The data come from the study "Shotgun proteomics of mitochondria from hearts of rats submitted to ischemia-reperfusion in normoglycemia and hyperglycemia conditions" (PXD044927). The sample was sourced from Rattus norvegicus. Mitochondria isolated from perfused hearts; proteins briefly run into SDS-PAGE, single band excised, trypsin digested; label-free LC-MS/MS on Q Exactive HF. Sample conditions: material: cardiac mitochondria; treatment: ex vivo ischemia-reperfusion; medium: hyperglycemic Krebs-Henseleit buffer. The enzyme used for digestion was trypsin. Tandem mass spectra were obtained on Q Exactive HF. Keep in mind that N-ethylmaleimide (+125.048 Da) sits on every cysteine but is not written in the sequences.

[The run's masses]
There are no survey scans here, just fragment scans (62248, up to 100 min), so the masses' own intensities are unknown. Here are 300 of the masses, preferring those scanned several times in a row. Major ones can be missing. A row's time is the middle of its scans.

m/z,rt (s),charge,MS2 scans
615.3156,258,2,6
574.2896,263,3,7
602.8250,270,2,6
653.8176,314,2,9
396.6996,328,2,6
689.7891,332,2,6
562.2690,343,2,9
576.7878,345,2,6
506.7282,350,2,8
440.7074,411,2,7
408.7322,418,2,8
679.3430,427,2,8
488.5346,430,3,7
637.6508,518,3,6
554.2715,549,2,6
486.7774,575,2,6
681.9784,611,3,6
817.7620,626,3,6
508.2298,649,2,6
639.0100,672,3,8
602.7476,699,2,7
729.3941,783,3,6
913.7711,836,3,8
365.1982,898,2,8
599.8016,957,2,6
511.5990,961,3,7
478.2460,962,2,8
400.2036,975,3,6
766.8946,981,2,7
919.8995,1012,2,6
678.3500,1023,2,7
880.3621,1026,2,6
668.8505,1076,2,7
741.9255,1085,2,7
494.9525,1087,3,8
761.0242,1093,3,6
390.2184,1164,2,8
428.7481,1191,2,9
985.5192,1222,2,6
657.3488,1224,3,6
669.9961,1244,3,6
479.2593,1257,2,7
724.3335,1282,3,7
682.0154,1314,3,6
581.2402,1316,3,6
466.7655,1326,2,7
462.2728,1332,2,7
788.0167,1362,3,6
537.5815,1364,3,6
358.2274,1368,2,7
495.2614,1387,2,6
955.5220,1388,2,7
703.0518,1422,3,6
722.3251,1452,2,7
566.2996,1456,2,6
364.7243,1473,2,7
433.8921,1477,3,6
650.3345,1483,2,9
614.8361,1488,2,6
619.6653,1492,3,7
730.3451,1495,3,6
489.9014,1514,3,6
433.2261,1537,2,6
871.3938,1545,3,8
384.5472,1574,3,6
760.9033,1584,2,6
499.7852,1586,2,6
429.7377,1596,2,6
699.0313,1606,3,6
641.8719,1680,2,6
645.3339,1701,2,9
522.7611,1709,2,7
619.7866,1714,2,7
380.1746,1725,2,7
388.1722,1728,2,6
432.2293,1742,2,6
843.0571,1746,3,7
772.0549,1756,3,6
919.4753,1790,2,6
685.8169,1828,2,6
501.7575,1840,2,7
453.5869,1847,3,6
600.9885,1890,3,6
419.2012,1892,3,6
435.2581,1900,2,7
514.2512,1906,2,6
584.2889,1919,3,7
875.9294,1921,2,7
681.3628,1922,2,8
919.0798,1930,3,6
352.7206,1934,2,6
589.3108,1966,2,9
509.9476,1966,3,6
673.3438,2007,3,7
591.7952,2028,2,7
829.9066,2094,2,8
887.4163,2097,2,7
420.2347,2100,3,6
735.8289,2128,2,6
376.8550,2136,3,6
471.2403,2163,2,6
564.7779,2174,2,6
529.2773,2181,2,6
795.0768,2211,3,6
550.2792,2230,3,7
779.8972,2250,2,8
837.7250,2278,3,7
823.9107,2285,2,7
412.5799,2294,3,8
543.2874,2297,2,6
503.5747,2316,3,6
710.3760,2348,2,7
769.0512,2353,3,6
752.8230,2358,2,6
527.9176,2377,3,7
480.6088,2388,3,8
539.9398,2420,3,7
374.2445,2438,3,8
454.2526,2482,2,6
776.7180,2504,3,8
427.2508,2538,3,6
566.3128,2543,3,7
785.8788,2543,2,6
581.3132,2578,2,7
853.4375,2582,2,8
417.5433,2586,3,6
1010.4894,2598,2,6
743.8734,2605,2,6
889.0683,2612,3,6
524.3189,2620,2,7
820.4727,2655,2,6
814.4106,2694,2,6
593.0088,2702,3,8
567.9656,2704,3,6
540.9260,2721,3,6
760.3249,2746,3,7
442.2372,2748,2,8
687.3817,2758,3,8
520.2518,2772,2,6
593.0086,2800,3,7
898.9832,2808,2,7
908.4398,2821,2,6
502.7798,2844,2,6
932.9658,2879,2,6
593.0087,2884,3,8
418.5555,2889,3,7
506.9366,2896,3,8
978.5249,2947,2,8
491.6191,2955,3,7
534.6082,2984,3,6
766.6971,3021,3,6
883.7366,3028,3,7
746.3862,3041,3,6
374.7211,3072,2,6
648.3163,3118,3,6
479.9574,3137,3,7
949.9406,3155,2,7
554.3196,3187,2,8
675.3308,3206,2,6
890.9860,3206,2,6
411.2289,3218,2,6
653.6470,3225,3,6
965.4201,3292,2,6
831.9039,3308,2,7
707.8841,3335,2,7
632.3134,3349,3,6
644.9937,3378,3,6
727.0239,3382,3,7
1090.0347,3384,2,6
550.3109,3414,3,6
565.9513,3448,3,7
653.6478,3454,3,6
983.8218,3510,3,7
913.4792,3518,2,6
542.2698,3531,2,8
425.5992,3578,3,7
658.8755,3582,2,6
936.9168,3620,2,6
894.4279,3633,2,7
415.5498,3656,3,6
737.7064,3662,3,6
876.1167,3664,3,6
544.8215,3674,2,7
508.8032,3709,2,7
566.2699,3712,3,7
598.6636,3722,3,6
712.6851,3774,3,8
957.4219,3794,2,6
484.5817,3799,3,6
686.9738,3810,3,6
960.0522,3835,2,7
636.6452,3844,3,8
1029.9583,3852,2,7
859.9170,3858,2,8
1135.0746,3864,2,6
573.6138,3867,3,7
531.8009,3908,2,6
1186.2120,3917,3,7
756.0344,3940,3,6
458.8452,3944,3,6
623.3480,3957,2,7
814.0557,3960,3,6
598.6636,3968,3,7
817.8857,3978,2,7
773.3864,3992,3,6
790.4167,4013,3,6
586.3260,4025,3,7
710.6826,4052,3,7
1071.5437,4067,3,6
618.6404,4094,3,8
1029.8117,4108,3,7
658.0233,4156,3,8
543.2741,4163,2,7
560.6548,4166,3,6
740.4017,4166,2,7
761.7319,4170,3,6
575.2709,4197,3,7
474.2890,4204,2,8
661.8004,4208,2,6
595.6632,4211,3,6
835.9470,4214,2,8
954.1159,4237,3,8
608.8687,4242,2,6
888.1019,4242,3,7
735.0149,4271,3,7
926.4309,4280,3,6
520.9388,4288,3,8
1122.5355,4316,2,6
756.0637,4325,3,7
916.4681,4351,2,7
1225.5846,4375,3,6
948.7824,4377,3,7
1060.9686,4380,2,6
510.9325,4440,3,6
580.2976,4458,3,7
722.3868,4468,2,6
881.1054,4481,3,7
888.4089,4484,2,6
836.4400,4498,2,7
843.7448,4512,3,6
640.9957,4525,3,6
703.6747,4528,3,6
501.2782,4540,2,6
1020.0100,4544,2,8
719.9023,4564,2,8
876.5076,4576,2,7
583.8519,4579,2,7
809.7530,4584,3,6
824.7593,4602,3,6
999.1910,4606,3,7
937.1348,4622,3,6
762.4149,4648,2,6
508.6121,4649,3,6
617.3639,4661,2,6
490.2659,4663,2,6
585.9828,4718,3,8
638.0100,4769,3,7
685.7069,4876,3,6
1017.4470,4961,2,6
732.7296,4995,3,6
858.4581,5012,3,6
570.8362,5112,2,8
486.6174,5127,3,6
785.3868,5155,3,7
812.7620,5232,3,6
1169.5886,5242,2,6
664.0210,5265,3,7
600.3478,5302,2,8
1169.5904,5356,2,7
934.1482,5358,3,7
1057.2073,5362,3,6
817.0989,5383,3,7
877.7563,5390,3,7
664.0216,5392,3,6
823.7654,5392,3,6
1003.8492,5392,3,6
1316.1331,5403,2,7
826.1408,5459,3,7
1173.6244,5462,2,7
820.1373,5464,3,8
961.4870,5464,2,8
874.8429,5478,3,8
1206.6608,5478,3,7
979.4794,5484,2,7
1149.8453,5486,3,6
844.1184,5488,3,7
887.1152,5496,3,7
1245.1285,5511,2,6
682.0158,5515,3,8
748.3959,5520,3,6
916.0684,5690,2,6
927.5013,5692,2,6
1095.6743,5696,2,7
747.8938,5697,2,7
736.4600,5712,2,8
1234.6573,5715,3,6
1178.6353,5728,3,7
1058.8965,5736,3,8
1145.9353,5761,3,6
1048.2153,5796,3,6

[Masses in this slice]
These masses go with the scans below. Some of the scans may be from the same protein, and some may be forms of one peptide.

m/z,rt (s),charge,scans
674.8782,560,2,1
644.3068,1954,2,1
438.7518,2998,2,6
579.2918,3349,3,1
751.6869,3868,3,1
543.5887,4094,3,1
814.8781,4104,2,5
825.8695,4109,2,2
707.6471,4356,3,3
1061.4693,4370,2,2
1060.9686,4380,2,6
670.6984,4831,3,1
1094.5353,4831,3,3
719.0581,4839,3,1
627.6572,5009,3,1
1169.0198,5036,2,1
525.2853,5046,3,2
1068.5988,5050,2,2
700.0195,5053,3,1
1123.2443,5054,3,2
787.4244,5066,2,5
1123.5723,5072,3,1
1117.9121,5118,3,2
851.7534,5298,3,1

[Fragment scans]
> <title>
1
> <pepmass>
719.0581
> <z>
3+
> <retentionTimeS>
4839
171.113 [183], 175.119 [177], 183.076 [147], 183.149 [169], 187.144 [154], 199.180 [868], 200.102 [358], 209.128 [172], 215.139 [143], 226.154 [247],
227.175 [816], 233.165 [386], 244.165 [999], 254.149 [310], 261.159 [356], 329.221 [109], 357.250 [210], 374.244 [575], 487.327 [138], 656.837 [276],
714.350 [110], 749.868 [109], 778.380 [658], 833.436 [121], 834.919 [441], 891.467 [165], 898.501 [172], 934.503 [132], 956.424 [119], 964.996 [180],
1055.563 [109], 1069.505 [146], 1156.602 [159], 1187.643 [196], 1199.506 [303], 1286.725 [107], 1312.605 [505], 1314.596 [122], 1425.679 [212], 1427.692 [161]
Matched peaks: 244.165 is y2 +PK, 357.250 is y3 +L, 656.837 is y11 2+, 1427.692 is y12 +D, 714.350 is y12 2+, 749.868 is y13 2+ +A, 778.380 is y14 2+ +G, 834.919 is y15 2+ +L, 891.467 is y16 2+ +L, 964.996 is y17 2+ +F, 227.175 is b2 +LL, 374.244 is b3 +F, 487.327 is b4 +L, 226.154 is y2-H2O, 833.436 is b15-H2O 2+, 199.180 is a2, 171.113 is internal LG, 187.144 is internal IT-CO, 215.139 is internal IT, 233.165 is internal LF-CO, 261.159 is internal LF
Candidate sequences:
  LLFLLGADGGCITRQDLPK (prob. 0.99)

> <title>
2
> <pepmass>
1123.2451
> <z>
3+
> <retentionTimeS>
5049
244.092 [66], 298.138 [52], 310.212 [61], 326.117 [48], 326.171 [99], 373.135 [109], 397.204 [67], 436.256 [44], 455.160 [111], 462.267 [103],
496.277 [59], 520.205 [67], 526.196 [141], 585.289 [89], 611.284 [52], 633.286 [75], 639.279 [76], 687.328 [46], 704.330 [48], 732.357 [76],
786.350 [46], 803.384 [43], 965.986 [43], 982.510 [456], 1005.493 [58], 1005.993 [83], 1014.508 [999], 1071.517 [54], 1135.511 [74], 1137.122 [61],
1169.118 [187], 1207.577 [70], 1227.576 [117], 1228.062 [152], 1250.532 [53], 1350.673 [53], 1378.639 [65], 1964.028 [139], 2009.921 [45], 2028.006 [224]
Matched peaks: 462.267 is y4, 1135.511 is y9, 1250.532 is y10 +D, 1378.639 is y11 +K, 965.986 is y16 2+, 2028.006 is y17 +P, 1014.508 is y17 2+, 1169.118 is y20 2+ +PLV, 585.289 is b5, 732.357 is b6 +F, 1071.517 is y9-CH4SO, 982.510 is y17-CH4SO 2+, 1005.493 is y17-H2O 2+, 1005.993 is y17-NH3 2+, 244.092 is internal DQ, 310.212 is internal PLV, 326.171 is internal DPL, 373.135 is internal DQE, 436.256 is internal PPQL, 520.205 is internal DQEF
Candidate sequences:
  LVDQEFLADPLVPPQLTIKDFYM(ox)TDSISR (prob. 0.90)

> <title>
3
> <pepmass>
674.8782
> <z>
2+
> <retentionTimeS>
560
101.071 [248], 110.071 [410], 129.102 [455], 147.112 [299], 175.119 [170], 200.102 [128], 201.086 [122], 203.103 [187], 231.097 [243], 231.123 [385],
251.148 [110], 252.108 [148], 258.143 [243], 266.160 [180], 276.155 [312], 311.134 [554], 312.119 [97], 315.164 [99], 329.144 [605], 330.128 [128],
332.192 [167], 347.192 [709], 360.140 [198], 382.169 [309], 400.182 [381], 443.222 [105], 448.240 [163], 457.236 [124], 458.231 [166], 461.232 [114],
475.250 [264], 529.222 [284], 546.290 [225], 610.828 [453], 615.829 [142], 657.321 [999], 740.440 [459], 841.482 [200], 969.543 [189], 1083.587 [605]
Matched peaks: 175.119 is y1 +R, 740.440 is y7, 841.482 is y8 +T, 969.543 is y9 +Q, 1083.587 is y10 +N, 610.828 is y11 2+ +H, 266.160 is b2 +KH, 101.071 is immonium Q, 110.071 is immonium H
Candidate sequences:
  KHNQTPGQVALR (prob. 0.99)

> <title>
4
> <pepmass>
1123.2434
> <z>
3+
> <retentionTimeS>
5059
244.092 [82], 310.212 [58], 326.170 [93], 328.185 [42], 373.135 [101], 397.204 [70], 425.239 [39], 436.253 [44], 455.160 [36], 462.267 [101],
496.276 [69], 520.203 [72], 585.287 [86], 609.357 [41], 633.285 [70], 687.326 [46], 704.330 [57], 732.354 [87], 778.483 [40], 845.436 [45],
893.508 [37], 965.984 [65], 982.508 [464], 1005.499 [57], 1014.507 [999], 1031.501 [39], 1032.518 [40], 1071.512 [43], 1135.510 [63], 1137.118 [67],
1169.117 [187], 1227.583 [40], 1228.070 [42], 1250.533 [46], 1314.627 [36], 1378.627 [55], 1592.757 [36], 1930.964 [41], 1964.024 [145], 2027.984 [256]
Same precursor as scan 2 and at about the same time. Recurring here: that scan's b6, y4, y9, y10, y11, y16 2+, y17 2+ and y20 2+.
Matched peaks: 462.267 is y4, 1135.510 is y9, 1250.533 is y10 +D, 1378.627 is y11 +K, 1592.757 is y13 +TI, 1930.964 is y16 +PQL, 965.984 is y16 2+, 1014.507 is y17 2+ +P, 1169.117 is y20 2+ +PLV, 328.185 is b3 +LVD, 585.287 is b5 +QE, 732.354 is b6 +F, 845.436 is b7 +L, 1031.501 is b9 +AD, 1071.512 is y9-CH4SO, 1314.627 is y11-CH4SO, 982.508 is y17-CH4SO 2+, 1005.499 is y17-H2O 2+, 244.092 is internal DQ, 310.212 is internal PLV, 326.170 is internal DPL, 373.135 is internal DQE, 425.239 is internal DPLV, 436.253 is internal PPQL, 520.203 is internal DQEF
Candidate sequences:
  LVDQEFLADPLVPPQLTIKDFYM(ox)TDSISR (prob. 0.90)

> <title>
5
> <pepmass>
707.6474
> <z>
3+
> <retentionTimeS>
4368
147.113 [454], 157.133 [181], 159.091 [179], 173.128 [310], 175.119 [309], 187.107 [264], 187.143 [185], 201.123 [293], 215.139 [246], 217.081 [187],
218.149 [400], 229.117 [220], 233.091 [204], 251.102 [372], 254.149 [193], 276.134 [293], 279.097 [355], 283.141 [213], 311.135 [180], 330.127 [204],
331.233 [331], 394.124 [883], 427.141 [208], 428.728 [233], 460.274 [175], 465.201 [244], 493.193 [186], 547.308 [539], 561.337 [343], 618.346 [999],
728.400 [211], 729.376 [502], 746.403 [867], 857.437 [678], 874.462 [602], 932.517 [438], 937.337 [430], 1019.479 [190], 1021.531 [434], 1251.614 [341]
Matched peaks: 147.113 is y1 +K, 218.149 is y2 +A, 331.233 is y3 +L, 460.274 is y4 +E, 547.308 is y5 +S, 618.346 is y6 +A, 746.403 is y7 +Q, 874.462 is y8 +Q, 1021.531 is y9 +F, 279.097 is b2 +YD, 394.124 is b3 +D, 493.193 is b4 +V, 937.337 is b8, 201.123 is y2-NH3, 729.376 is y7-NH3, 857.437 is y8-NH3, 428.728 is y8-H2O 2+, 251.102 is a2, 465.201 is a4, 217.081 is internal SE, 229.117 is internal VE, 276.134 is internal FQ, 330.127 is internal DDV
Candidate sequences:
  YDDVEEAN(deam)YFQQASELAK (prob. 0.90)

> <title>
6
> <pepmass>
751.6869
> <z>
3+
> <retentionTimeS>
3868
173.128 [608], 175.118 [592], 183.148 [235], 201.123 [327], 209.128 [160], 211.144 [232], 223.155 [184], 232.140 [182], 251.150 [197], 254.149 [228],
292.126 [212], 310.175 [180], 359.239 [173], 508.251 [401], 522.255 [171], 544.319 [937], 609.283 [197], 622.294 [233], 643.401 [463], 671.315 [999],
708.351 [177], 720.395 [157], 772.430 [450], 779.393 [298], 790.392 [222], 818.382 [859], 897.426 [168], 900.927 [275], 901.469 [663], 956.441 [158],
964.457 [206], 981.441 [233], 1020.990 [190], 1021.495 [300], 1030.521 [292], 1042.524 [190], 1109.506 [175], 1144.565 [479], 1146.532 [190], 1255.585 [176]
Matched peaks: 175.118 is y1 +R, 359.239 is y3 +AL, 544.319 is y5 +GQ, 772.430 is y7 +EV, 901.469 is y8 +E, 1030.521 is y9 +E, 1144.565 is y10 +N, 251.150 is b2 +HI, 508.251 is b5 +DAA, 671.315 is b6 +Y, 818.382 is b7 +F, 981.441 is b8 +Y, 1109.506 is b9 +Q, 1255.585 is y11-NH3, 223.155 is a2, 790.392 is a7
Candidate sequences:
  HIDAAYFYQNEEEVGQALR (prob. 0.90)

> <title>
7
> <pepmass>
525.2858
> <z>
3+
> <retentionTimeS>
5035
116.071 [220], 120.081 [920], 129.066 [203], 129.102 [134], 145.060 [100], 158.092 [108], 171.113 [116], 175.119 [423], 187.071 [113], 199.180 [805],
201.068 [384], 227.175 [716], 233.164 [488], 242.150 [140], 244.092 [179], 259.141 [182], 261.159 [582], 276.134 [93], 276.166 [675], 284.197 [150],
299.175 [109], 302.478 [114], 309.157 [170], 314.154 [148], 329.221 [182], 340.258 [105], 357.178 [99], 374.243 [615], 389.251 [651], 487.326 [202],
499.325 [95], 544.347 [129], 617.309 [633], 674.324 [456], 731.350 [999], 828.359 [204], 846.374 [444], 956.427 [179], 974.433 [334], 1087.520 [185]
Against scan 1, the neutral mass is about 581.32 Da lighter. The peaks in common include that scan's b2, b3 and b4. Shifted by that mass: that scan's y12 to 846.374 (y7 here).
Matched peaks: 175.119 is y1 +R, 276.166 is y2 +T, 389.251 is y3 +I, 617.309 is y4 +C, 309.157 is y4 2+, 674.324 is y5 +G, 731.350 is y6 +G, 846.374 is y7 +D, 974.433 is y9 +GA, 1087.520 is y10 +L, 227.175 is b2 +LL, 374.243 is b3 +F, 487.326 is b4 +L, 158.092 is y1-NH3, 259.141 is y2-NH3, 828.359 is y7-H2O, 956.427 is y9-H2O, 199.180 is a2, 129.066 is internal GA, 171.113 is internal LG, 187.071 is internal AD, 233.164 is internal LF-CO, 242.150 is internal LGA, 244.092 is internal GAD, 261.159 is internal LF, 284.197 is internal LLG, 357.178 is internal LGAD, 120.081 is immonium F
Candidate sequences:
  LLFLLGADGGCITR (prob. 0.99)

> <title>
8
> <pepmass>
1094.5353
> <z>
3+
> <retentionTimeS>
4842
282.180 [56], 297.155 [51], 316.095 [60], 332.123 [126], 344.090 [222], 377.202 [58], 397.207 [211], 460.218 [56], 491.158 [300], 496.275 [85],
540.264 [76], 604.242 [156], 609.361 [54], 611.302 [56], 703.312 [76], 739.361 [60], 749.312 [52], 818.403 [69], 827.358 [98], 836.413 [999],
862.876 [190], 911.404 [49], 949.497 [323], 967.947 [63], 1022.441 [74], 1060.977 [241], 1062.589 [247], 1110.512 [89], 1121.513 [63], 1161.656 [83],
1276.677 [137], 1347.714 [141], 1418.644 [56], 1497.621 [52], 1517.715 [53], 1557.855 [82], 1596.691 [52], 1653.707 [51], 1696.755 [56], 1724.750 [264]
Matched peaks: 377.202 is y3 +TEK, 540.264 is y4 +Y, 611.302 is y5 +A, 739.361 is y7 +GA, 836.413 is y8 +P, 949.497 is y9 +L, 1062.589 is y10 +I, 1161.656 is y11 +V, 1276.677 is y12 +D, 1347.714 is y13 +A, 1557.855 is y15 +PI, 344.090 is b2 +DC, 491.158 is b3 +F, 604.242 is b4 +I, 703.312 is b5 +V, 1497.621 is b12, 749.312 is b12 2+, 1596.691 is b13 +V, 1653.707 is b14 +G, 827.358 is b14 2+, 1724.750 is b15 +A, 862.876 is b15 2+, 911.404 is b16 2+ +P, 967.947 is b17 2+ +I, 1060.977 is b19 2+ +AD, 1110.512 is b20 2+ +V, 818.403 is y8-H2O, 316.095 is a2, 1696.755 is a15, 282.180 is internal API, 297.155 is internal PGAA, 397.207 is internal PIAD, 460.218 is internal PGAAY, 496.275 is internal PIADV, 609.361 is internal PIADVI
Candidate sequences:
  DCFIVYQGHHGDVGAPIADVILPGAAYTEK (prob. 0.99)

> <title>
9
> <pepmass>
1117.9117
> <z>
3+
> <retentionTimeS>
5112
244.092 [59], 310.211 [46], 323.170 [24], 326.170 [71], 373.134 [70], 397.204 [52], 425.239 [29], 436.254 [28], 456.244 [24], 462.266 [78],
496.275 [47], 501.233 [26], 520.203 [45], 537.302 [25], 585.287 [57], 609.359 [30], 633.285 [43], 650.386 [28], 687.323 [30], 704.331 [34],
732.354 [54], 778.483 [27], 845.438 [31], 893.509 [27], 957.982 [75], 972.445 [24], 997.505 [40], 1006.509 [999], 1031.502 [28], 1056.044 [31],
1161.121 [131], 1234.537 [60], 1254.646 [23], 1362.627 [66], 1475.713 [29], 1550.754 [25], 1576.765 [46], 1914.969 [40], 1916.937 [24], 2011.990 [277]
Against scan 4, the neutral mass is about 16.00 Da lighter. Recurring here: scan 4's b5, b6, b7, b9 and y4. Moved by the same mass, divided by the ion's charge: that scan's y10 to 1234.537, y11 to 1362.627, y13 to 1576.765, y16 to 1914.969, y16 2+ to 957.982.
Matched peaks: 462.266 is y4, 972.445 is y8, 1234.537 is y10 +DF, 1362.627 is y11 +K, 1475.713 is y12 +I, 1576.765 is y13 +T, 1914.969 is y16 +PQL, 957.982 is y16 2+, 1006.509 is y17 2+ +P, 1056.044 is y18 2+ +V, 1161.121 is y20 2+ +PL, 456.244 is b4, 585.287 is b5 +E, 732.354 is b6 +F, 845.438 is b7 +L, 1031.502 is b9 +AD, 997.505 is y17-H2O 2+, 244.092 is internal DQ, 310.211 is internal PLV, 323.170 is internal PPQ, 326.170 is internal DPL, 373.134 is internal DQE, 425.239 is internal DPLV, 436.254 is internal PPQL, 520.203 is internal DQEF, 537.302 is internal PPQLT, 650.386 is internal PPQLTI
Candidate sequences:
  LVDQEFLADPLVPPQLTIKDFYMTDSISR (prob. 0.99)

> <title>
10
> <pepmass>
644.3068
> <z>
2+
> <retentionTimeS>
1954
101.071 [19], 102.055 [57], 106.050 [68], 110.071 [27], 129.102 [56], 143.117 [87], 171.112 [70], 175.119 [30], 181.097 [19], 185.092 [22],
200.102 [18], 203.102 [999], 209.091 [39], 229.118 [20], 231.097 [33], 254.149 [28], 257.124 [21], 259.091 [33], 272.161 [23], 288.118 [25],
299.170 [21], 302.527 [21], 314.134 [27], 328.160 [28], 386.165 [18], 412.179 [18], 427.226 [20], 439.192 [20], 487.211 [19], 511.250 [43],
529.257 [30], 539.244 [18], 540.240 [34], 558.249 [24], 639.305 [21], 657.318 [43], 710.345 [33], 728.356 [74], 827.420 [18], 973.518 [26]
Matched peaks: 106.050 is y1 +S, 203.102 is y2 +P, 171.112 is b2 +AV, 272.161 is b3 +T, 529.257 is b6 +EGA, 657.318 is b7 +Q, 728.356 is b8 +A, 827.420 is b9 +V, 185.092 is y2-H2O, 314.134 is y3-H2O, 254.149 is b3-H2O, 511.250 is b6-H2O, 639.305 is b7-H2O, 710.345 is b8-H2O, 143.117 is a2, 200.102 is internal AQ, 229.118 is internal VE, 231.097 is internal TE, 257.124 is internal GAQ, 259.091 is internal EE, 288.118 is internal TEG, 299.170 is internal QAV, 328.160 is internal GAQA, 386.165 is internal EGAQ, 101.071 is immonium Q, 102.055 is immonium E
Candidate sequences:
  AVTEGAQAVEEPS (prob. 0.99)

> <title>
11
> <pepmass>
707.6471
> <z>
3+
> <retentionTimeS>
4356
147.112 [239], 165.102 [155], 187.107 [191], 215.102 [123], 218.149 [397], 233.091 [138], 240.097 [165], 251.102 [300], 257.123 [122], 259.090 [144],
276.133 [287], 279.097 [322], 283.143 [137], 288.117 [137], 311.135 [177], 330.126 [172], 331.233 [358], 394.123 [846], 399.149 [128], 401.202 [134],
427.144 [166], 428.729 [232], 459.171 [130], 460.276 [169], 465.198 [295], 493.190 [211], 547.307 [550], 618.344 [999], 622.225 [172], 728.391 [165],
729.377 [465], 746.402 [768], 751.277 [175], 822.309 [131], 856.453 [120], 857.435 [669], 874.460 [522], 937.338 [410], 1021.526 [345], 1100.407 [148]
Same precursor as scan 5 and at about the same time. Shared peaks include scan 5's y2, y3, y4, y5, y6, y7, y8 and y9.
Matched peaks: 147.112 is y1 +K, 218.149 is y2 +A, 331.233 is y3 +L, 460.276 is y4 +E, 547.307 is y5 +S, 618.344 is y6 +A, 746.402 is y7 +Q, 874.460 is y8 +Q, 1021.526 is y9 +F, 279.097 is b2 +YD, 394.123 is b3 +D, 493.190 is b4 +V, 751.277 is b6 +EE, 822.309 is b7 +A, 937.338 is b8 +N(deam), 1100.407 is b9 +Y, 728.391 is y7-H2O, 729.377 is y7-NH3, 856.453 is y8-H2O, 857.435 is y8-NH3, 428.729 is y8-H2O 2+, 251.102 is a2, 465.198 is a4, 187.107 is internal DV-CO, 215.102 is internal DV, 257.123 is internal QQ, 259.090 is internal EE, 276.133 is internal FQ, 288.117 is internal ASE, 330.126 is internal DDV, 401.202 is internal ASEL, 459.171 is internal DDVE
Candidate sequences:
  YDDVEEAN(deam)YFQQASELAK (prob. 0.98)

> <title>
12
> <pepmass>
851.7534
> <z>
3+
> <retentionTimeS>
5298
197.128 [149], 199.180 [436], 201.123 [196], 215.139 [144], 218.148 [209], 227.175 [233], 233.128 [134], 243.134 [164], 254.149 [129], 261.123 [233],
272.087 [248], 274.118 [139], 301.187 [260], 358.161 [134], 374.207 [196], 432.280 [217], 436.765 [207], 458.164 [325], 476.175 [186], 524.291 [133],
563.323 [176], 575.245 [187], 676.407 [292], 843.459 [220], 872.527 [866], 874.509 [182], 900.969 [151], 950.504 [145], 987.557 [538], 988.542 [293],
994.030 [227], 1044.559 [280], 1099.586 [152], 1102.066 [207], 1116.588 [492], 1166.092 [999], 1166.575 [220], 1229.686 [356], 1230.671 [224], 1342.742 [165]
Matched peaks: 218.148 is y2 +AK, 432.280 is y4 +TI, 563.323 is y5 +M, 676.407 is y6 +L, 872.527 is y8 +PV, 436.765 is y8 2+, 987.557 is y9 +D, 1116.588 is y10 +E, 1229.686 is y11 +L, 1342.742 is y12 +L, 476.175 is b4, 575.245 is b5 +V, 201.123 is y2-NH3, 1099.586 is y10-NH3, 272.087 is b3-H2O, 458.164 is b4-H2O, 197.128 is internal PV, 199.180 is internal LL-CO, 215.139 is internal TI, 227.175 is internal LL, 233.128 is internal PY-CO, 243.134 is internal LE, 261.123 is internal PY, 274.118 is internal SW, 358.161 is internal LED, 374.207 is internal PYL
Candidate sequences:
  DSSWVSSDSPYLLEDPVLMTIAK (prob. 0.99)

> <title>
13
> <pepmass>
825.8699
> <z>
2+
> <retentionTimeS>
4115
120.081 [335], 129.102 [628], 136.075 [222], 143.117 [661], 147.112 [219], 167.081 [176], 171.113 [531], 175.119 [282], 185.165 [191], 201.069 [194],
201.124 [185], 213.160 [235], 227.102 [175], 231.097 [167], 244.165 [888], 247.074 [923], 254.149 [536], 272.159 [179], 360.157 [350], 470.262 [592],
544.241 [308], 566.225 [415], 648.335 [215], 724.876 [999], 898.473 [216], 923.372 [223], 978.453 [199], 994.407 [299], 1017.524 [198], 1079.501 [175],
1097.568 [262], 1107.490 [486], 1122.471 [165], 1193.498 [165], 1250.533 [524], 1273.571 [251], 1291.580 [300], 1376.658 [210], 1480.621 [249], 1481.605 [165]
Matched peaks: 247.074 is y1 +C, 360.157 is y2 +I, 544.241 is y4 +PS, 923.372 is y7 +VEE(na), 994.407 is y8 +A, 1122.471 is y9 +Q, 1193.498 is y10 +A, 1250.533 is y11 +G, 1480.621 is y13 +TE, 171.113 is b2 +AV, 272.159 is b3 +T, 1107.490 is b11, 1291.580 is b13 +PS, 254.149 is b3-H2O, 1273.571 is b13-H2O, 143.117 is a2, 244.165 is a3, 1079.501 is a11, 201.124 is internal VT, 231.097 is internal TE
Candidate sequences:
  AVTEGAQAVEEPSIC + a sodium ion in place of a proton (+21.982 Da) (site open) (prob. 0.90)

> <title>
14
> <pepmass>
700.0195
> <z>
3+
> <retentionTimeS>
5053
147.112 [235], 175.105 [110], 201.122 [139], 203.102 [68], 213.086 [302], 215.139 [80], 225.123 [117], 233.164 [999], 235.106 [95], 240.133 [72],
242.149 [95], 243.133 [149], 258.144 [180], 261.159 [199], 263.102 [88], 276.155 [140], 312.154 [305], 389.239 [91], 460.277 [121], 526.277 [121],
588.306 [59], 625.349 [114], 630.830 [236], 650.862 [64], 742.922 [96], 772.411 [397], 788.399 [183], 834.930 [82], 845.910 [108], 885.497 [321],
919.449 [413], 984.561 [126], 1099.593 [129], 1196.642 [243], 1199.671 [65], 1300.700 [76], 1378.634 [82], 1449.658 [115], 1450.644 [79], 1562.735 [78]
Matched peaks: 147.112 is y1 +K, 276.155 is y2 +E, 389.239 is y3 +L, 460.277 is y4 +A, 630.830 is y10 2+, 788.399 is y13 2+ +TVD, 845.910 is y14 2+ +D, 919.449 is y15 2+ +F, 261.159 is b2 +FI, 258.144 is y2-H2O, 233.164 is a2, 201.122 is internal TV, 215.139 is internal LE-CO, 225.123 is internal LE-H2O, 235.106 is internal FD-CO, 243.133 is internal LE, 263.102 is internal FD
Candidate sequences:
  FIFDTVDIRDTWEALEK (prob. 0.99)

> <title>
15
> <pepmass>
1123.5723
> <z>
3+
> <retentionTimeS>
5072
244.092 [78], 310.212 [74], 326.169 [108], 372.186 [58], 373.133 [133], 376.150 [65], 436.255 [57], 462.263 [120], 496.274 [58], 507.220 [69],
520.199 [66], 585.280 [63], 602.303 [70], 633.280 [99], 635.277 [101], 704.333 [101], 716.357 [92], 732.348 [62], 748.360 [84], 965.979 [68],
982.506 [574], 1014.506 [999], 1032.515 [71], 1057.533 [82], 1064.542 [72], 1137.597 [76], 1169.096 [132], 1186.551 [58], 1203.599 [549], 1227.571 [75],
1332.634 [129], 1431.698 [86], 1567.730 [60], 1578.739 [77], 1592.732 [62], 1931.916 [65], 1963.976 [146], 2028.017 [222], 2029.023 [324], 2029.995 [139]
Matched peaks: 462.263 is y4, 1592.732 is y13, 965.979 is y16 2+ +PQL, 2028.017 is y17 +P, 1014.506 is y17 2+, 1169.096 is y20 2+ +PLV, 585.280 is b5, 732.348 is b6 +F, 982.506 is y17-CH4SO 2+, 326.169 is internal DPL, 373.133 is internal DQE, 520.199 is internal DQEF, 2029.023 is y17 isotope
Candidate sequences:
  LVDQEFLADPLVPPQLTIKDFYM(ox)TDSISR with an M+1 precursor (prob. 0.70)
  something unlisted (prob. 0.30)

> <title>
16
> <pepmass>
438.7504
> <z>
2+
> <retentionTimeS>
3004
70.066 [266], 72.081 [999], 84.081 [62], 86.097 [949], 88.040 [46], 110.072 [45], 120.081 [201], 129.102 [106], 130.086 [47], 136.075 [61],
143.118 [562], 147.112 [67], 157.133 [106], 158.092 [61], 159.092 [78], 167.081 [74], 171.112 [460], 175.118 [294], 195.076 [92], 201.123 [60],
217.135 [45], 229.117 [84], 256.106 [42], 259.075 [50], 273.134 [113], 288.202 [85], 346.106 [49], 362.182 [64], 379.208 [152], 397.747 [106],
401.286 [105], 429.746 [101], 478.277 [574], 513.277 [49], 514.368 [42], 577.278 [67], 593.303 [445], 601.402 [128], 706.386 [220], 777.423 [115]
Matched peaks: 175.118 is y1 +R, 379.208 is y3 +GF, 478.277 is y4 +V, 593.303 is y5 +D, 706.386 is y6 +I, 777.423 is y7 +A, 171.112 is b2 +VA, 158.092 is y1-NH3, 362.182 is y3-NH3, 143.118 is a2, 429.746 is parent-H2O 2+, 201.123 is internal ID-CO, 229.117 is internal ID, 72.081 is immonium V, 86.097 is immonium L/I, 88.040 is immonium D, 120.081 is immonium F
Candidate sequences:
  VAIDVGFR (prob. 0.99)

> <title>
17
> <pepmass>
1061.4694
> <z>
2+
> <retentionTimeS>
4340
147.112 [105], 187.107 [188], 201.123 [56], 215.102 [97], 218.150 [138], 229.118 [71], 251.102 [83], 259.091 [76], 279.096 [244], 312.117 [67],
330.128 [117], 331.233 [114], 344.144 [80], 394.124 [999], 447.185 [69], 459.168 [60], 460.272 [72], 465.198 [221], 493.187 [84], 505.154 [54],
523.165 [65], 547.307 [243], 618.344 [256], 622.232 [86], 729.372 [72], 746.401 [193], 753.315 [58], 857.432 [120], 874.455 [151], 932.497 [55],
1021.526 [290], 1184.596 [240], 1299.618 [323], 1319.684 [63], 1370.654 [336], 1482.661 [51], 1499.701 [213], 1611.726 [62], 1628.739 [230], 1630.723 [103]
Matched peaks: 147.112 is y1 +K, 218.150 is y2 +A, 331.233 is y3 +L, 460.272 is y4 +E, 547.307 is y5 +S, 618.344 is y6 +A, 746.401 is y7 +Q, 874.455 is y8 +Q, 1021.526 is y9 +F, 1184.596 is y10 +Y, 1299.618 is y11 +N(deam), 1370.654 is y12 +A, 1499.701 is y13 +E, 1628.739 is y14 +E, 279.096 is b2 +YD, 394.124 is b3 +D, 493.187 is b4 +V, 622.232 is b5 +E, 201.123 is y2-NH3, 729.372 is y7-NH3, 857.432 is y8-NH3, 1482.661 is y13-NH3, 1611.726 is y14-NH3, 251.102 is a2, 465.198 is a4, 187.107 is internal DV-CO, 215.102 is internal DV, 229.118 is internal VE, 259.091 is internal EE, 330.128 is internal DDV, 344.144 is internal DVE, 459.168 is internal DDVE
Candidate sequences:
  YDDVEEAN(deam)YFQQASELAK with an M+1 precursor (prob. 0.90)

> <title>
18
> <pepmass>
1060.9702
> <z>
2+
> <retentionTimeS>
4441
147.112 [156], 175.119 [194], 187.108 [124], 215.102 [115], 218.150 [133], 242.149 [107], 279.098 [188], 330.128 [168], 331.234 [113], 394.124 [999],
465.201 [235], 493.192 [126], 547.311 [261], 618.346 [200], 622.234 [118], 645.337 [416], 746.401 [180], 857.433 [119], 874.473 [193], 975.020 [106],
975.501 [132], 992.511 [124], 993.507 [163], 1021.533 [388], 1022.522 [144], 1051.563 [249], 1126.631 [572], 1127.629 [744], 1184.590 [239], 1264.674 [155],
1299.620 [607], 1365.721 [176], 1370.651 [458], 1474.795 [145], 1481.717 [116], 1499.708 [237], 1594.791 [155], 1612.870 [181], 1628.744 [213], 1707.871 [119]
Same neutral mass as scan 5, in a different charge state. The peaks in common include scan 5's y1, y2, y3, y5, y6, y7, y8 and y9.
Matched peaks: 147.112 is y1 +K, 218.150 is y2 +A, 331.234 is y3 +L, 547.311 is y5 +SE, 618.346 is y6 +A, 746.401 is y7 +Q, 874.473 is y8 +Q, 1021.533 is y9 +F, 1184.590 is y10 +Y, 1299.620 is y11 +N(deam), 1370.651 is y12 +A, 1499.708 is y13 +E, 1628.744 is y14 +E, 279.098 is b2 +YD, 394.124 is b3 +D, 493.192 is b4 +V, 622.234 is b5 +E, 857.433 is y8-NH3, 465.201 is a4, 187.108 is internal DV-CO, 215.102 is internal DV, 330.128 is internal DDV
Candidate sequences:
  YDDVEEAN(deam)YFQQASELAK (prob. 0.99)

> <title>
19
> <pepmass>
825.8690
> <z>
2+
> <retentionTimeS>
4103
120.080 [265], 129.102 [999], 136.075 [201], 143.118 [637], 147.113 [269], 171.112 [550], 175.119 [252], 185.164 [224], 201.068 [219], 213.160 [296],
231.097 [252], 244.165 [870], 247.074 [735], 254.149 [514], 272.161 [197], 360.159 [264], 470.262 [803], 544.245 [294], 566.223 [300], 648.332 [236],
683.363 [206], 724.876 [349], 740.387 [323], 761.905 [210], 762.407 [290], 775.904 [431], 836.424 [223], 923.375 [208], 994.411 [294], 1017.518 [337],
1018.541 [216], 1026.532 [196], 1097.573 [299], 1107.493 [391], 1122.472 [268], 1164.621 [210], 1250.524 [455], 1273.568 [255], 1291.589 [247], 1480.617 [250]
The same precursor as scan 13 and at about the same time. Recurring here: that scan's y1, y2, y4, y7, y8, y9, y11 and y13.
Matched peaks: 247.074 is y1 +C, 360.159 is y2 +I, 544.245 is y4 +PS, 923.375 is y7 +VEE(na), 994.411 is y8 +A, 1122.472 is y9 +Q, 1250.524 is y11 +GA, 1480.617 is y13 +TE, 171.112 is b2 +AV, 272.161 is b3 +T, 1107.493 is b11, 1291.589 is b13 +PS, 254.149 is b3-H2O, 1273.568 is b13-H2O, 143.118 is a2, 244.165 is a3, 231.097 is internal TE
Candidate sequences:
  AVTEGAQAVEEPSIC and a sodium ion in place of a proton (+21.982 Da), position not fixed by the fragments (prob. 0.90)

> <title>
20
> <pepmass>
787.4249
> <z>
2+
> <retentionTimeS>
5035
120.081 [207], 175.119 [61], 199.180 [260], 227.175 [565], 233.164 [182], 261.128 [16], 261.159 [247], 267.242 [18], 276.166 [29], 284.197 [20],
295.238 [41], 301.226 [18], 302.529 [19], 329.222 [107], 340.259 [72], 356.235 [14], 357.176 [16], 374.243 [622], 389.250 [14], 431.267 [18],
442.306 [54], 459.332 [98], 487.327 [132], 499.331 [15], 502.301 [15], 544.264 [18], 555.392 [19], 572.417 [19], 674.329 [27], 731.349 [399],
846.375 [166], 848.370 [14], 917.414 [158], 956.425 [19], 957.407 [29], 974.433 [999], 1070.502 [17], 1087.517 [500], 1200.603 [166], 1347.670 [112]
Same neutral mass as scan 7, at another charge and at about the same time. Recurring here: that scan's y1, y2, y3, y5, y6, y7, y9 and y10.
Matched peaks: 175.119 is y1 +R, 276.166 is y2 +T, 389.250 is y3 +I, 674.329 is y5 +GC, 731.349 is y6 +G, 846.375 is y7 +D, 917.414 is y8 +A, 974.433 is y9 +G, 1087.517 is y10 +L, 544.264 is y10 2+, 1200.603 is y11 +L, 1347.670 is y12 +F, 227.175 is b2 +LL, 374.243 is b3 +F, 487.327 is b4 +L, 956.425 is y9-H2O, 957.407 is y9-NH3, 356.235 is b3-H2O, 199.180 is a2, 459.332 is a4, 233.164 is internal LF-CO, 261.159 is internal LF, 284.197 is internal LLG, 357.176 is internal LGAD, 431.267 is internal FLLG, 120.081 is immonium F
Candidate sequences:
  LLFLLGADGGCITR (prob. 0.99)

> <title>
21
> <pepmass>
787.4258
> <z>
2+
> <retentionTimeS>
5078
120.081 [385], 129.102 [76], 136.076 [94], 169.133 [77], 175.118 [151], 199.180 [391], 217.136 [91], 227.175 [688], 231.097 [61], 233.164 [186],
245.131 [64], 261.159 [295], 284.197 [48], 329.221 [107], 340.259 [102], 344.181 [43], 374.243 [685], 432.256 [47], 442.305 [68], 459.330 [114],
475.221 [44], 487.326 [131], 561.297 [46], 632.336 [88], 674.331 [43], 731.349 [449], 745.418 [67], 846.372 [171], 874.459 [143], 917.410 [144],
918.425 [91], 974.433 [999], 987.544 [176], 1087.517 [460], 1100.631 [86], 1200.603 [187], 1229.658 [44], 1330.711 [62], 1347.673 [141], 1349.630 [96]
Same neutral mass as scan 7, in a different charge state. Recurring here: that scan's b3, b4, y1, y5, y6, y7, y9 and y10.
Matched peaks: 175.118 is y1 +R, 674.331 is y5, 731.349 is y6 +G, 846.372 is y7 +D, 917.410 is y8 +A, 974.433 is y9 +G, 1087.517 is y10 +L, 1200.603 is y11 +L, 1347.673 is y12 +F, 227.175 is b2 +LL, 374.243 is b3 +F, 487.326 is b4 +L, 199.180 is a2, 459.330 is a4, 233.164 is internal LF-CO, 261.159 is internal LF, 284.197 is internal LLG, 120.081 is immonium F
Candidate sequences:
  LLFLLGADGGCITR (prob. 0.99)

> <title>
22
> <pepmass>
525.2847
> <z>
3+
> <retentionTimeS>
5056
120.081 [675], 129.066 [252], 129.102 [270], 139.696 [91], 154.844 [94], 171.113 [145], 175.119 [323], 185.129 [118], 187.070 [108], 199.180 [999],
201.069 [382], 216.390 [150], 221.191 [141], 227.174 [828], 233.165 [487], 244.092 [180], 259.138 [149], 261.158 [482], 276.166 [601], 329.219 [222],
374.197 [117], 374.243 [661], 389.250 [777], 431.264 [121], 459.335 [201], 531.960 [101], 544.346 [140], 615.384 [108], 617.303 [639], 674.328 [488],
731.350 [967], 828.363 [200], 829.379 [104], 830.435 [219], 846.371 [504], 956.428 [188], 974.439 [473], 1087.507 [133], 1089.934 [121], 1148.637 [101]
The same neutral mass as scan 20, at another charge and at about the same time. The peaks in common include that scan's y1, y2, y3, y5, y6, y7, y9 and y10.
Matched peaks: 175.119 is y1 +R, 276.166 is y2 +T, 389.250 is y3 +I, 617.303 is y4 +C, 674.328 is y5 +G, 731.350 is y6 +G, 846.371 is y7 +D, 974.439 is y9 +GA, 1087.507 is y10 +L, 227.174 is b2 +LL, 374.243 is b3 +F, 259.138 is y2-NH3, 828.363 is y7-H2O, 956.428 is y9-H2O, 199.180 is a2, 129.066 is internal GA, 171.113 is internal LG, 187.070 is internal AD, 233.165 is internal LF-CO, 244.092 is internal GAD, 261.158 is internal LF, 431.264 is internal FLLG, 120.081 is immonium F
Candidate sequences:
  LLFLLGADGGCITR (prob. 0.99)

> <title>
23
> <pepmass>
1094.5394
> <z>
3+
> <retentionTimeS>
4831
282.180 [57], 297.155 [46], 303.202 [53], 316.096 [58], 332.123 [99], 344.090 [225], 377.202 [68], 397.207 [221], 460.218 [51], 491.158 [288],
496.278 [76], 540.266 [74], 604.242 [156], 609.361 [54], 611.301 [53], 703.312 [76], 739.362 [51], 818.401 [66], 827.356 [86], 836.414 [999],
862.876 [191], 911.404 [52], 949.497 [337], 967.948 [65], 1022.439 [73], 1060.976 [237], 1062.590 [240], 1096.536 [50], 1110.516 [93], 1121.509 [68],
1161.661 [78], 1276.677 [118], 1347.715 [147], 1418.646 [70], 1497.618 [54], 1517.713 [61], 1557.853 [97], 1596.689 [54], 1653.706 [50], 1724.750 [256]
Same precursor as scan 8 and at about the same time. The peaks in common include that scan's y5, y7, y8, y9, y10, y12, y13 and y15.
Matched peaks: 377.202 is y3 +TEK, 540.266 is y4 +Y, 611.301 is y5 +A, 739.362 is y7 +GA, 836.414 is y8 +P, 949.497 is y9 +L, 1062.590 is y10 +I, 1276.677 is y12 +DV, 1347.715 is y13 +A, 1557.853 is y15 +PI, 344.090 is b2 +DC, 491.158 is b3 +F, 604.242 is b4 +I, 703.312 is b5 +V, 1497.618 is b12, 1596.689 is b13 +V, 1653.706 is b14 +G, 827.356 is b14 2+, 1724.750 is b15 +A, 862.876 is b15 2+, 911.404 is b16 2+ +P, 967.948 is b17 2+ +I, 1060.976 is b19 2+ +AD, 1110.516 is b20 2+ +V, 818.401 is y8-H2O, 316.096 is a2, 282.180 is internal API, 297.155 is internal PGAA, 397.207 is internal PIAD, 460.218 is internal PGAAY, 496.278 is internal PIADV, 609.361 is internal PIADVI
Candidate sequences:
  DCFIVYQGHHGDVGAPIADVILPGAAYTEK (prob. 0.99)

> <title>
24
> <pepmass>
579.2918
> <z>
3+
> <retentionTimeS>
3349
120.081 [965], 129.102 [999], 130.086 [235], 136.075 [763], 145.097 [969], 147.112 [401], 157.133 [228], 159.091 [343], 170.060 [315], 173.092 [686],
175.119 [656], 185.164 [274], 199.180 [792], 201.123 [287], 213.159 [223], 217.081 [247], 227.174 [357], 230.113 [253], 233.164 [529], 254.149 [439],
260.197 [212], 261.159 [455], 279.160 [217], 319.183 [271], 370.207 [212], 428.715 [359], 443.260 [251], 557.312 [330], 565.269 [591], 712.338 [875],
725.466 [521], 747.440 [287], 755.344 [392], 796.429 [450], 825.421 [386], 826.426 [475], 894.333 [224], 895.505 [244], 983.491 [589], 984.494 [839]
Matched peaks: 175.119 is y1 +R, 557.312 is y4 +PER, 279.160 is y4 2+, 428.715 is y7 2+ +SPD, 755.344 is y12 2+, 227.174 is b2 +LL, 199.180 is a2, 120.081 is immonium F, 136.075 is immonium Y
Candidate sequences:
  LLVEFYDSPDPERR (prob. 0.90)
Looks chimeric with: TAGTLFGEGFR/2 at m/z 578.29, with 173.092 is b2, 230.113 is b3, 565.269 is y5, 712.338 is y6, 825.421 is y7, 983.491 is y9

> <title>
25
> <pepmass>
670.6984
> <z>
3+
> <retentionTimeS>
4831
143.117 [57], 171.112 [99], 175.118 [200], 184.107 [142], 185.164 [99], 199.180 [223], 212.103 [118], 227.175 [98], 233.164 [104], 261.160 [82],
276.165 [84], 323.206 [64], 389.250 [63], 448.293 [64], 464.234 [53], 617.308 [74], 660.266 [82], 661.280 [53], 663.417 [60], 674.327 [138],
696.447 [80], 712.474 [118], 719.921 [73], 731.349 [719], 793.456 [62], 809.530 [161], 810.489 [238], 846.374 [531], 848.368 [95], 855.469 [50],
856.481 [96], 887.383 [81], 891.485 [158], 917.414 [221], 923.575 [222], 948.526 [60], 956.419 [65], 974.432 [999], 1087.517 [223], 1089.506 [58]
Compared with scan 21, this peptide measures about 436.24 Da heavier. The peaks in common include scan 21's y1, y5, y6, y7, y8, y9 and y10. Moved by the same mass: scan 21's b2 to 663.417 (b6 here), b3 to 810.489 (b7 here), b4 to 923.575 (b8 here).
Matched peaks: 175.118 is y1 +R, 276.165 is y2 +T, 389.250 is y3 +I, 617.308 is y4 +C, 674.327 is y5 +G, 731.349 is y6 +G, 846.374 is y7 +D, 917.414 is y8 +A, 974.432 is y9 +G, 1087.517 is y10 +L, 948.526 is y17 2+, 212.103 is b2 +NP, 663.417 is b6, 810.489 is b7 +F, 923.575 is b8 +L, 956.419 is y9-H2O, 891.485 is y16-NH3 2+, 323.206 is b6-H2O 2+, 793.456 is b7-NH3, 184.107 is a2, 143.117 is internal LG-CO, 171.112 is internal LG, 199.180 is internal LL-CO, 227.175 is internal LL, 233.164 is internal LF-CO, 261.160 is internal LF, 696.447 is internal PPKLLF, 712.474 is internal PKLLFL
Candidate sequences:
  NPPKLLFLLGADGGCITR (prob. 0.99)

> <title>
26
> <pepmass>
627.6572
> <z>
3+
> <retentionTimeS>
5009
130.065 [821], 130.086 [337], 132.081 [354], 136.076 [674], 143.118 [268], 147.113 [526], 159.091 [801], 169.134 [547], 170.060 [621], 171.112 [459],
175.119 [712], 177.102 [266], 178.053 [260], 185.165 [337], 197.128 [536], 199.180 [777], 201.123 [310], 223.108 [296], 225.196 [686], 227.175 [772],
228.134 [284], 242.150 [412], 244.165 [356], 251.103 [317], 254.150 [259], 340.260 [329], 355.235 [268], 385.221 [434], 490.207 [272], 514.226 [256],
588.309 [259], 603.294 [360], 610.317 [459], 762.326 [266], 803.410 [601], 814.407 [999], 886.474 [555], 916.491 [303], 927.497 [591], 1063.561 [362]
Matched peaks: 147.113 is y1 +K, 610.317 is y6, 814.407 is y8 +GF, 927.497 is y9 +L, 228.134 is b2 +LN, 514.226 is b5 +DGN, 130.086 is y1-NH3
Candidate sequences:
  LNDGNLMPVLGFGTFASK (prob. 0.90)

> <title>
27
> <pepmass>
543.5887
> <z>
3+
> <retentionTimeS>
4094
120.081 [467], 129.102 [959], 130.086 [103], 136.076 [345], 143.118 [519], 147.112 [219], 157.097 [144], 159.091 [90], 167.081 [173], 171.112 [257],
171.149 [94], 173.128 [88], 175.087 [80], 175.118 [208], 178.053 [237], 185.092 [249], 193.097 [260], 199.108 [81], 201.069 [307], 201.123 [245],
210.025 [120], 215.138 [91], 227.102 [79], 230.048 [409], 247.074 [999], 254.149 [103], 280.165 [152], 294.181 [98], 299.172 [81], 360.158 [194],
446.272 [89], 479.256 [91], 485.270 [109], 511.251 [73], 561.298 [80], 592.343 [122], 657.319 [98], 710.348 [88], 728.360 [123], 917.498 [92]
Relative to scan 19, the neutral mass is about 21.98 Da lighter. Shared peaks include that scan's b2, y1 and y2.
Matched peaks: 247.074 is y1 +C, 360.158 is y2 +I, 171.112 is b2 +AV, 657.319 is b7, 728.360 is b8 +A, 254.149 is b3-H2O, 511.251 is b6-H2O, 710.348 is b8-H2O, 143.118 is a2, 299.172 is internal QAV
Candidate sequences:
  AVTEGAQAVEEPSIC (prob. 0.90)

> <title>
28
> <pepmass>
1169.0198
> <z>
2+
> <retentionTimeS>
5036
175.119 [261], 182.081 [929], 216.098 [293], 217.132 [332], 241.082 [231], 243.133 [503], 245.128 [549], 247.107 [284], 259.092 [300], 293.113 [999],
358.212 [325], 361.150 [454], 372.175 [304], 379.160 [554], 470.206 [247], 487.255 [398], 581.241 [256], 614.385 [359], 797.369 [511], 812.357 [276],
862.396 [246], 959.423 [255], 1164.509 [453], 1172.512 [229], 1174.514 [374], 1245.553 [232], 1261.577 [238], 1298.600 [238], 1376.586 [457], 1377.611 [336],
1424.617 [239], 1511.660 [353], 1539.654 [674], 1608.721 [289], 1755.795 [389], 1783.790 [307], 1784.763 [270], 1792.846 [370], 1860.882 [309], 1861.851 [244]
Matched peaks: 182.081 is y1 +Y, 797.369 is y6, 1172.512 is y9 +PDY, 1424.617 is y11 +DH, 1608.721 is y13 +AL, 1755.795 is y14 +F, 379.160 is b3 +YSQ, 581.241 is b5 +MA, 1164.509 is b10, 1261.577 is b11 +P, 1376.586 is b12 +D, 1539.654 is b13 +Y, 1783.790 is b15 +PF, 293.113 is y2-H2O, 361.150 is b3-H2O, 1511.660 is a13, 216.098 is internal SQ, 217.132 is internal PF-CO, 241.082 is internal EE-H2O, 243.133 is internal LE, 245.128 is internal PF, 259.092 is internal EE, 358.212 is internal PFL, 372.175 is internal LEE, 487.255 is internal PFLE
Candidate sequences:
  YSQMAFALDHPDYPFLEEY with an M+1 precursor (prob. 0.99)

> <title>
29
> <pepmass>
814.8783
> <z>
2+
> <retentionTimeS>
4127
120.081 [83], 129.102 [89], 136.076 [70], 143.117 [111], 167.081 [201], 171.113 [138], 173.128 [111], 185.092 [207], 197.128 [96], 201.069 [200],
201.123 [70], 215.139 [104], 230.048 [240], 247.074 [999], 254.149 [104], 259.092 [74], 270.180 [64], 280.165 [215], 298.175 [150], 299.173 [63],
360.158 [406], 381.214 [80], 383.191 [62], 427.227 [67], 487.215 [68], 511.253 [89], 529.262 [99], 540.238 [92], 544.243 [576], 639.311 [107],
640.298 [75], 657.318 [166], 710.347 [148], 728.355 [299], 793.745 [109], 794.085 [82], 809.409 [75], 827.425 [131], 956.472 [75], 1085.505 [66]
Same neutral mass as scan 27, in a different charge state. Shared peaks include scan 27's b2, b7, b8, y1 and y2.
Matched peaks: 247.074 is y1 +C, 360.158 is y2 +I, 544.243 is y4 +PS, 171.113 is b2 +AV, 529.262 is b6, 657.318 is b7 +Q, 728.355 is b8 +A, 827.425 is b9 +V, 956.472 is b10 +E, 1085.505 is b11 +E, 254.149 is b3-H2O, 383.191 is b4-H2O, 511.253 is b6-H2O, 639.311 is b7-H2O, 640.298 is b7-NH3, 710.347 is b8-H2O, 809.409 is b9-H2O, 143.117 is a2, 167.081 is internal PS-H2O, 173.128 is internal VT-CO, 185.092 is internal PS, 201.123 is internal VT, 259.092 is internal EE, 280.165 is internal PSI-H2O, 298.175 is internal PSI, 299.173 is internal QAV
Candidate sequences:
  AVTEGAQAVEEPSIC (prob. 0.99)

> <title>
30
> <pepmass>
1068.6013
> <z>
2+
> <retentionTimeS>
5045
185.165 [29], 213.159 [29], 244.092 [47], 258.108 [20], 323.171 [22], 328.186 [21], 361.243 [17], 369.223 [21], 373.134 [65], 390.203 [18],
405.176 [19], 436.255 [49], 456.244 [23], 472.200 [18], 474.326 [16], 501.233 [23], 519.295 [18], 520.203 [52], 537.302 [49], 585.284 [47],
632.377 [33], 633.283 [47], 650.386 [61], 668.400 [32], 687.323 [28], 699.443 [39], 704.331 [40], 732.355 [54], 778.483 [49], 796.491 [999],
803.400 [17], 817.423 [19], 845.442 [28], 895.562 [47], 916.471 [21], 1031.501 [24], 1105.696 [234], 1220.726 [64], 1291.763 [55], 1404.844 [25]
Against scan 9, the neutral mass is about 1215.53 Da lighter. The peaks in common include scan 9's b4, b5, b6, b7 and b9. Moved by the same mass: that scan's y13 to 361.243 (y3 here), y16 to 699.443 (y6 here).
Matched peaks: 361.243 is y3 +TIK, 474.326 is y4 +L, 699.443 is y6 +PQ, 796.491 is y7 +P, 895.562 is y8 +V, 1105.696 is y10 +PL, 1220.726 is y11 +D, 1291.763 is y12 +A, 1404.844 is y13 +L, 213.159 is b2 +LV, 328.186 is b3 +D, 456.244 is b4 +Q, 585.284 is b5 +E, 732.355 is b6 +F, 845.442 is b7 +L, 916.471 is b8 +A, 1031.501 is b9 +D, 778.483 is y7-H2O, 185.165 is a2, 244.092 is internal DQ, 258.108 is internal QE, 323.171 is internal PPQ, 373.134 is internal DQE, 390.203 is internal EFL, 405.176 is internal QEF, 436.255 is internal PPQL, 472.200 is internal VDQE, 520.203 is internal DQEF, 537.302 is internal PPQLT, 632.377 is internal PLVPPQ, 650.386 is internal PPQLTI
Candidate sequences:
  LVDQEFLADPLVPPQLTIK (prob. 0.99)

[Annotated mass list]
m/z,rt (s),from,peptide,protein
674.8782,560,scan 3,KHNQTPGQVALR,Akr1c15
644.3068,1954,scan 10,AVTEGAQAVEEPS,Ndufs1
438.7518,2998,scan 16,VAIDVGFR,Akr1c15
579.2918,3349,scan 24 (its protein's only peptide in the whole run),LLVEFYDSPDPERR,Agpat5 (rests on one peptide)
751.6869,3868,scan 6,HIDAAYFYQNEEEVGQALR,Akr1c15
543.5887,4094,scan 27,AVTEGAQAVEEPSIC,Ndufs1
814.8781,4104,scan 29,AVTEGAQAVEEPSIC,Ndufs1
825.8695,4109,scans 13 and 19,"AVTEGAQAVEEPSIC plus a sodium ion in place of a proton (+21.982 Da), site not determined",Ndufs1
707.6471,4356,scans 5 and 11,YDDVEEAN(deam)YFQQASELAK,Ndufs1
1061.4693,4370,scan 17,YDDVEEAN(deam)YFQQASELAK with an M+1 precursor,Ndufs1
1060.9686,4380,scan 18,YDDVEEAN(deam)YFQQASELAK,Ndufs1
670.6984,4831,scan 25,NPPKLLFLLGADGGCITR,Ndufs1
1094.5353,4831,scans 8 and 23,DCFIVYQGHHGDVGAPIADVILPGAAYTEK,Ndufs1
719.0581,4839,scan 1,LLFLLGADGGCITRQDLPK,Ndufs1
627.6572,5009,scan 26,LNDGNLMPVLGFGTFASK,Akr1c15
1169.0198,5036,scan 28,YSQMAFALDHPDYPFLEEY with an M+1 precursor,Akr1c15
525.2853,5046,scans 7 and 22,LLFLLGADGGCITR,Ndufs1
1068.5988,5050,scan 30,LVDQEFLADPLVPPQLTIK,Ndufs1
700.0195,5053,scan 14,FIFDTVDIRDTWEALEK,Akr1c15
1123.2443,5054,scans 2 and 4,LVDQEFLADPLVPPQLTIKDFYM(ox)TDSISR,Ndufs1
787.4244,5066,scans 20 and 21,LLFLLGADGGCITR,Ndufs1
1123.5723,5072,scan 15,LVDQEFLADPLVPPQLTIKDFYM(ox)TDSISR with an M+1 precursor (uncertain),"Ndufs1, if the peptide is right"
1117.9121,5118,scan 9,LVDQEFLADPLVPPQLTIKDFYMTDSISR,Ndufs1
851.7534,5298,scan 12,DSSWVSSDSPYLLEDPVLMTIAK,Akr1c15

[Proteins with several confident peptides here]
- Scans 1, 2, 4, 5, 7, 8, 9, 10, 11, 13, 17, 18, 19, 20, 21, 22, 23, 25, 27, 29 and 30: 9 peptides of NADH-ubiquinone oxidoreductase 75 kDa subunit, mitochondrial (Ndufs1, Q66HF1). These scans cover residues 540-592, 656-702 and 713-727 of its 727 residues. Scan 15 may belong here too.
- Scans 3, 6, 12, 14, 16, 26 and 28: 7 peptides of Aldo-keto reductase family 1 member C15 (Akr1c15, D3ZF77). These scans cover residues 11-28, 41-67, 138-154, 225-259 and 306-324 of its 324 residues.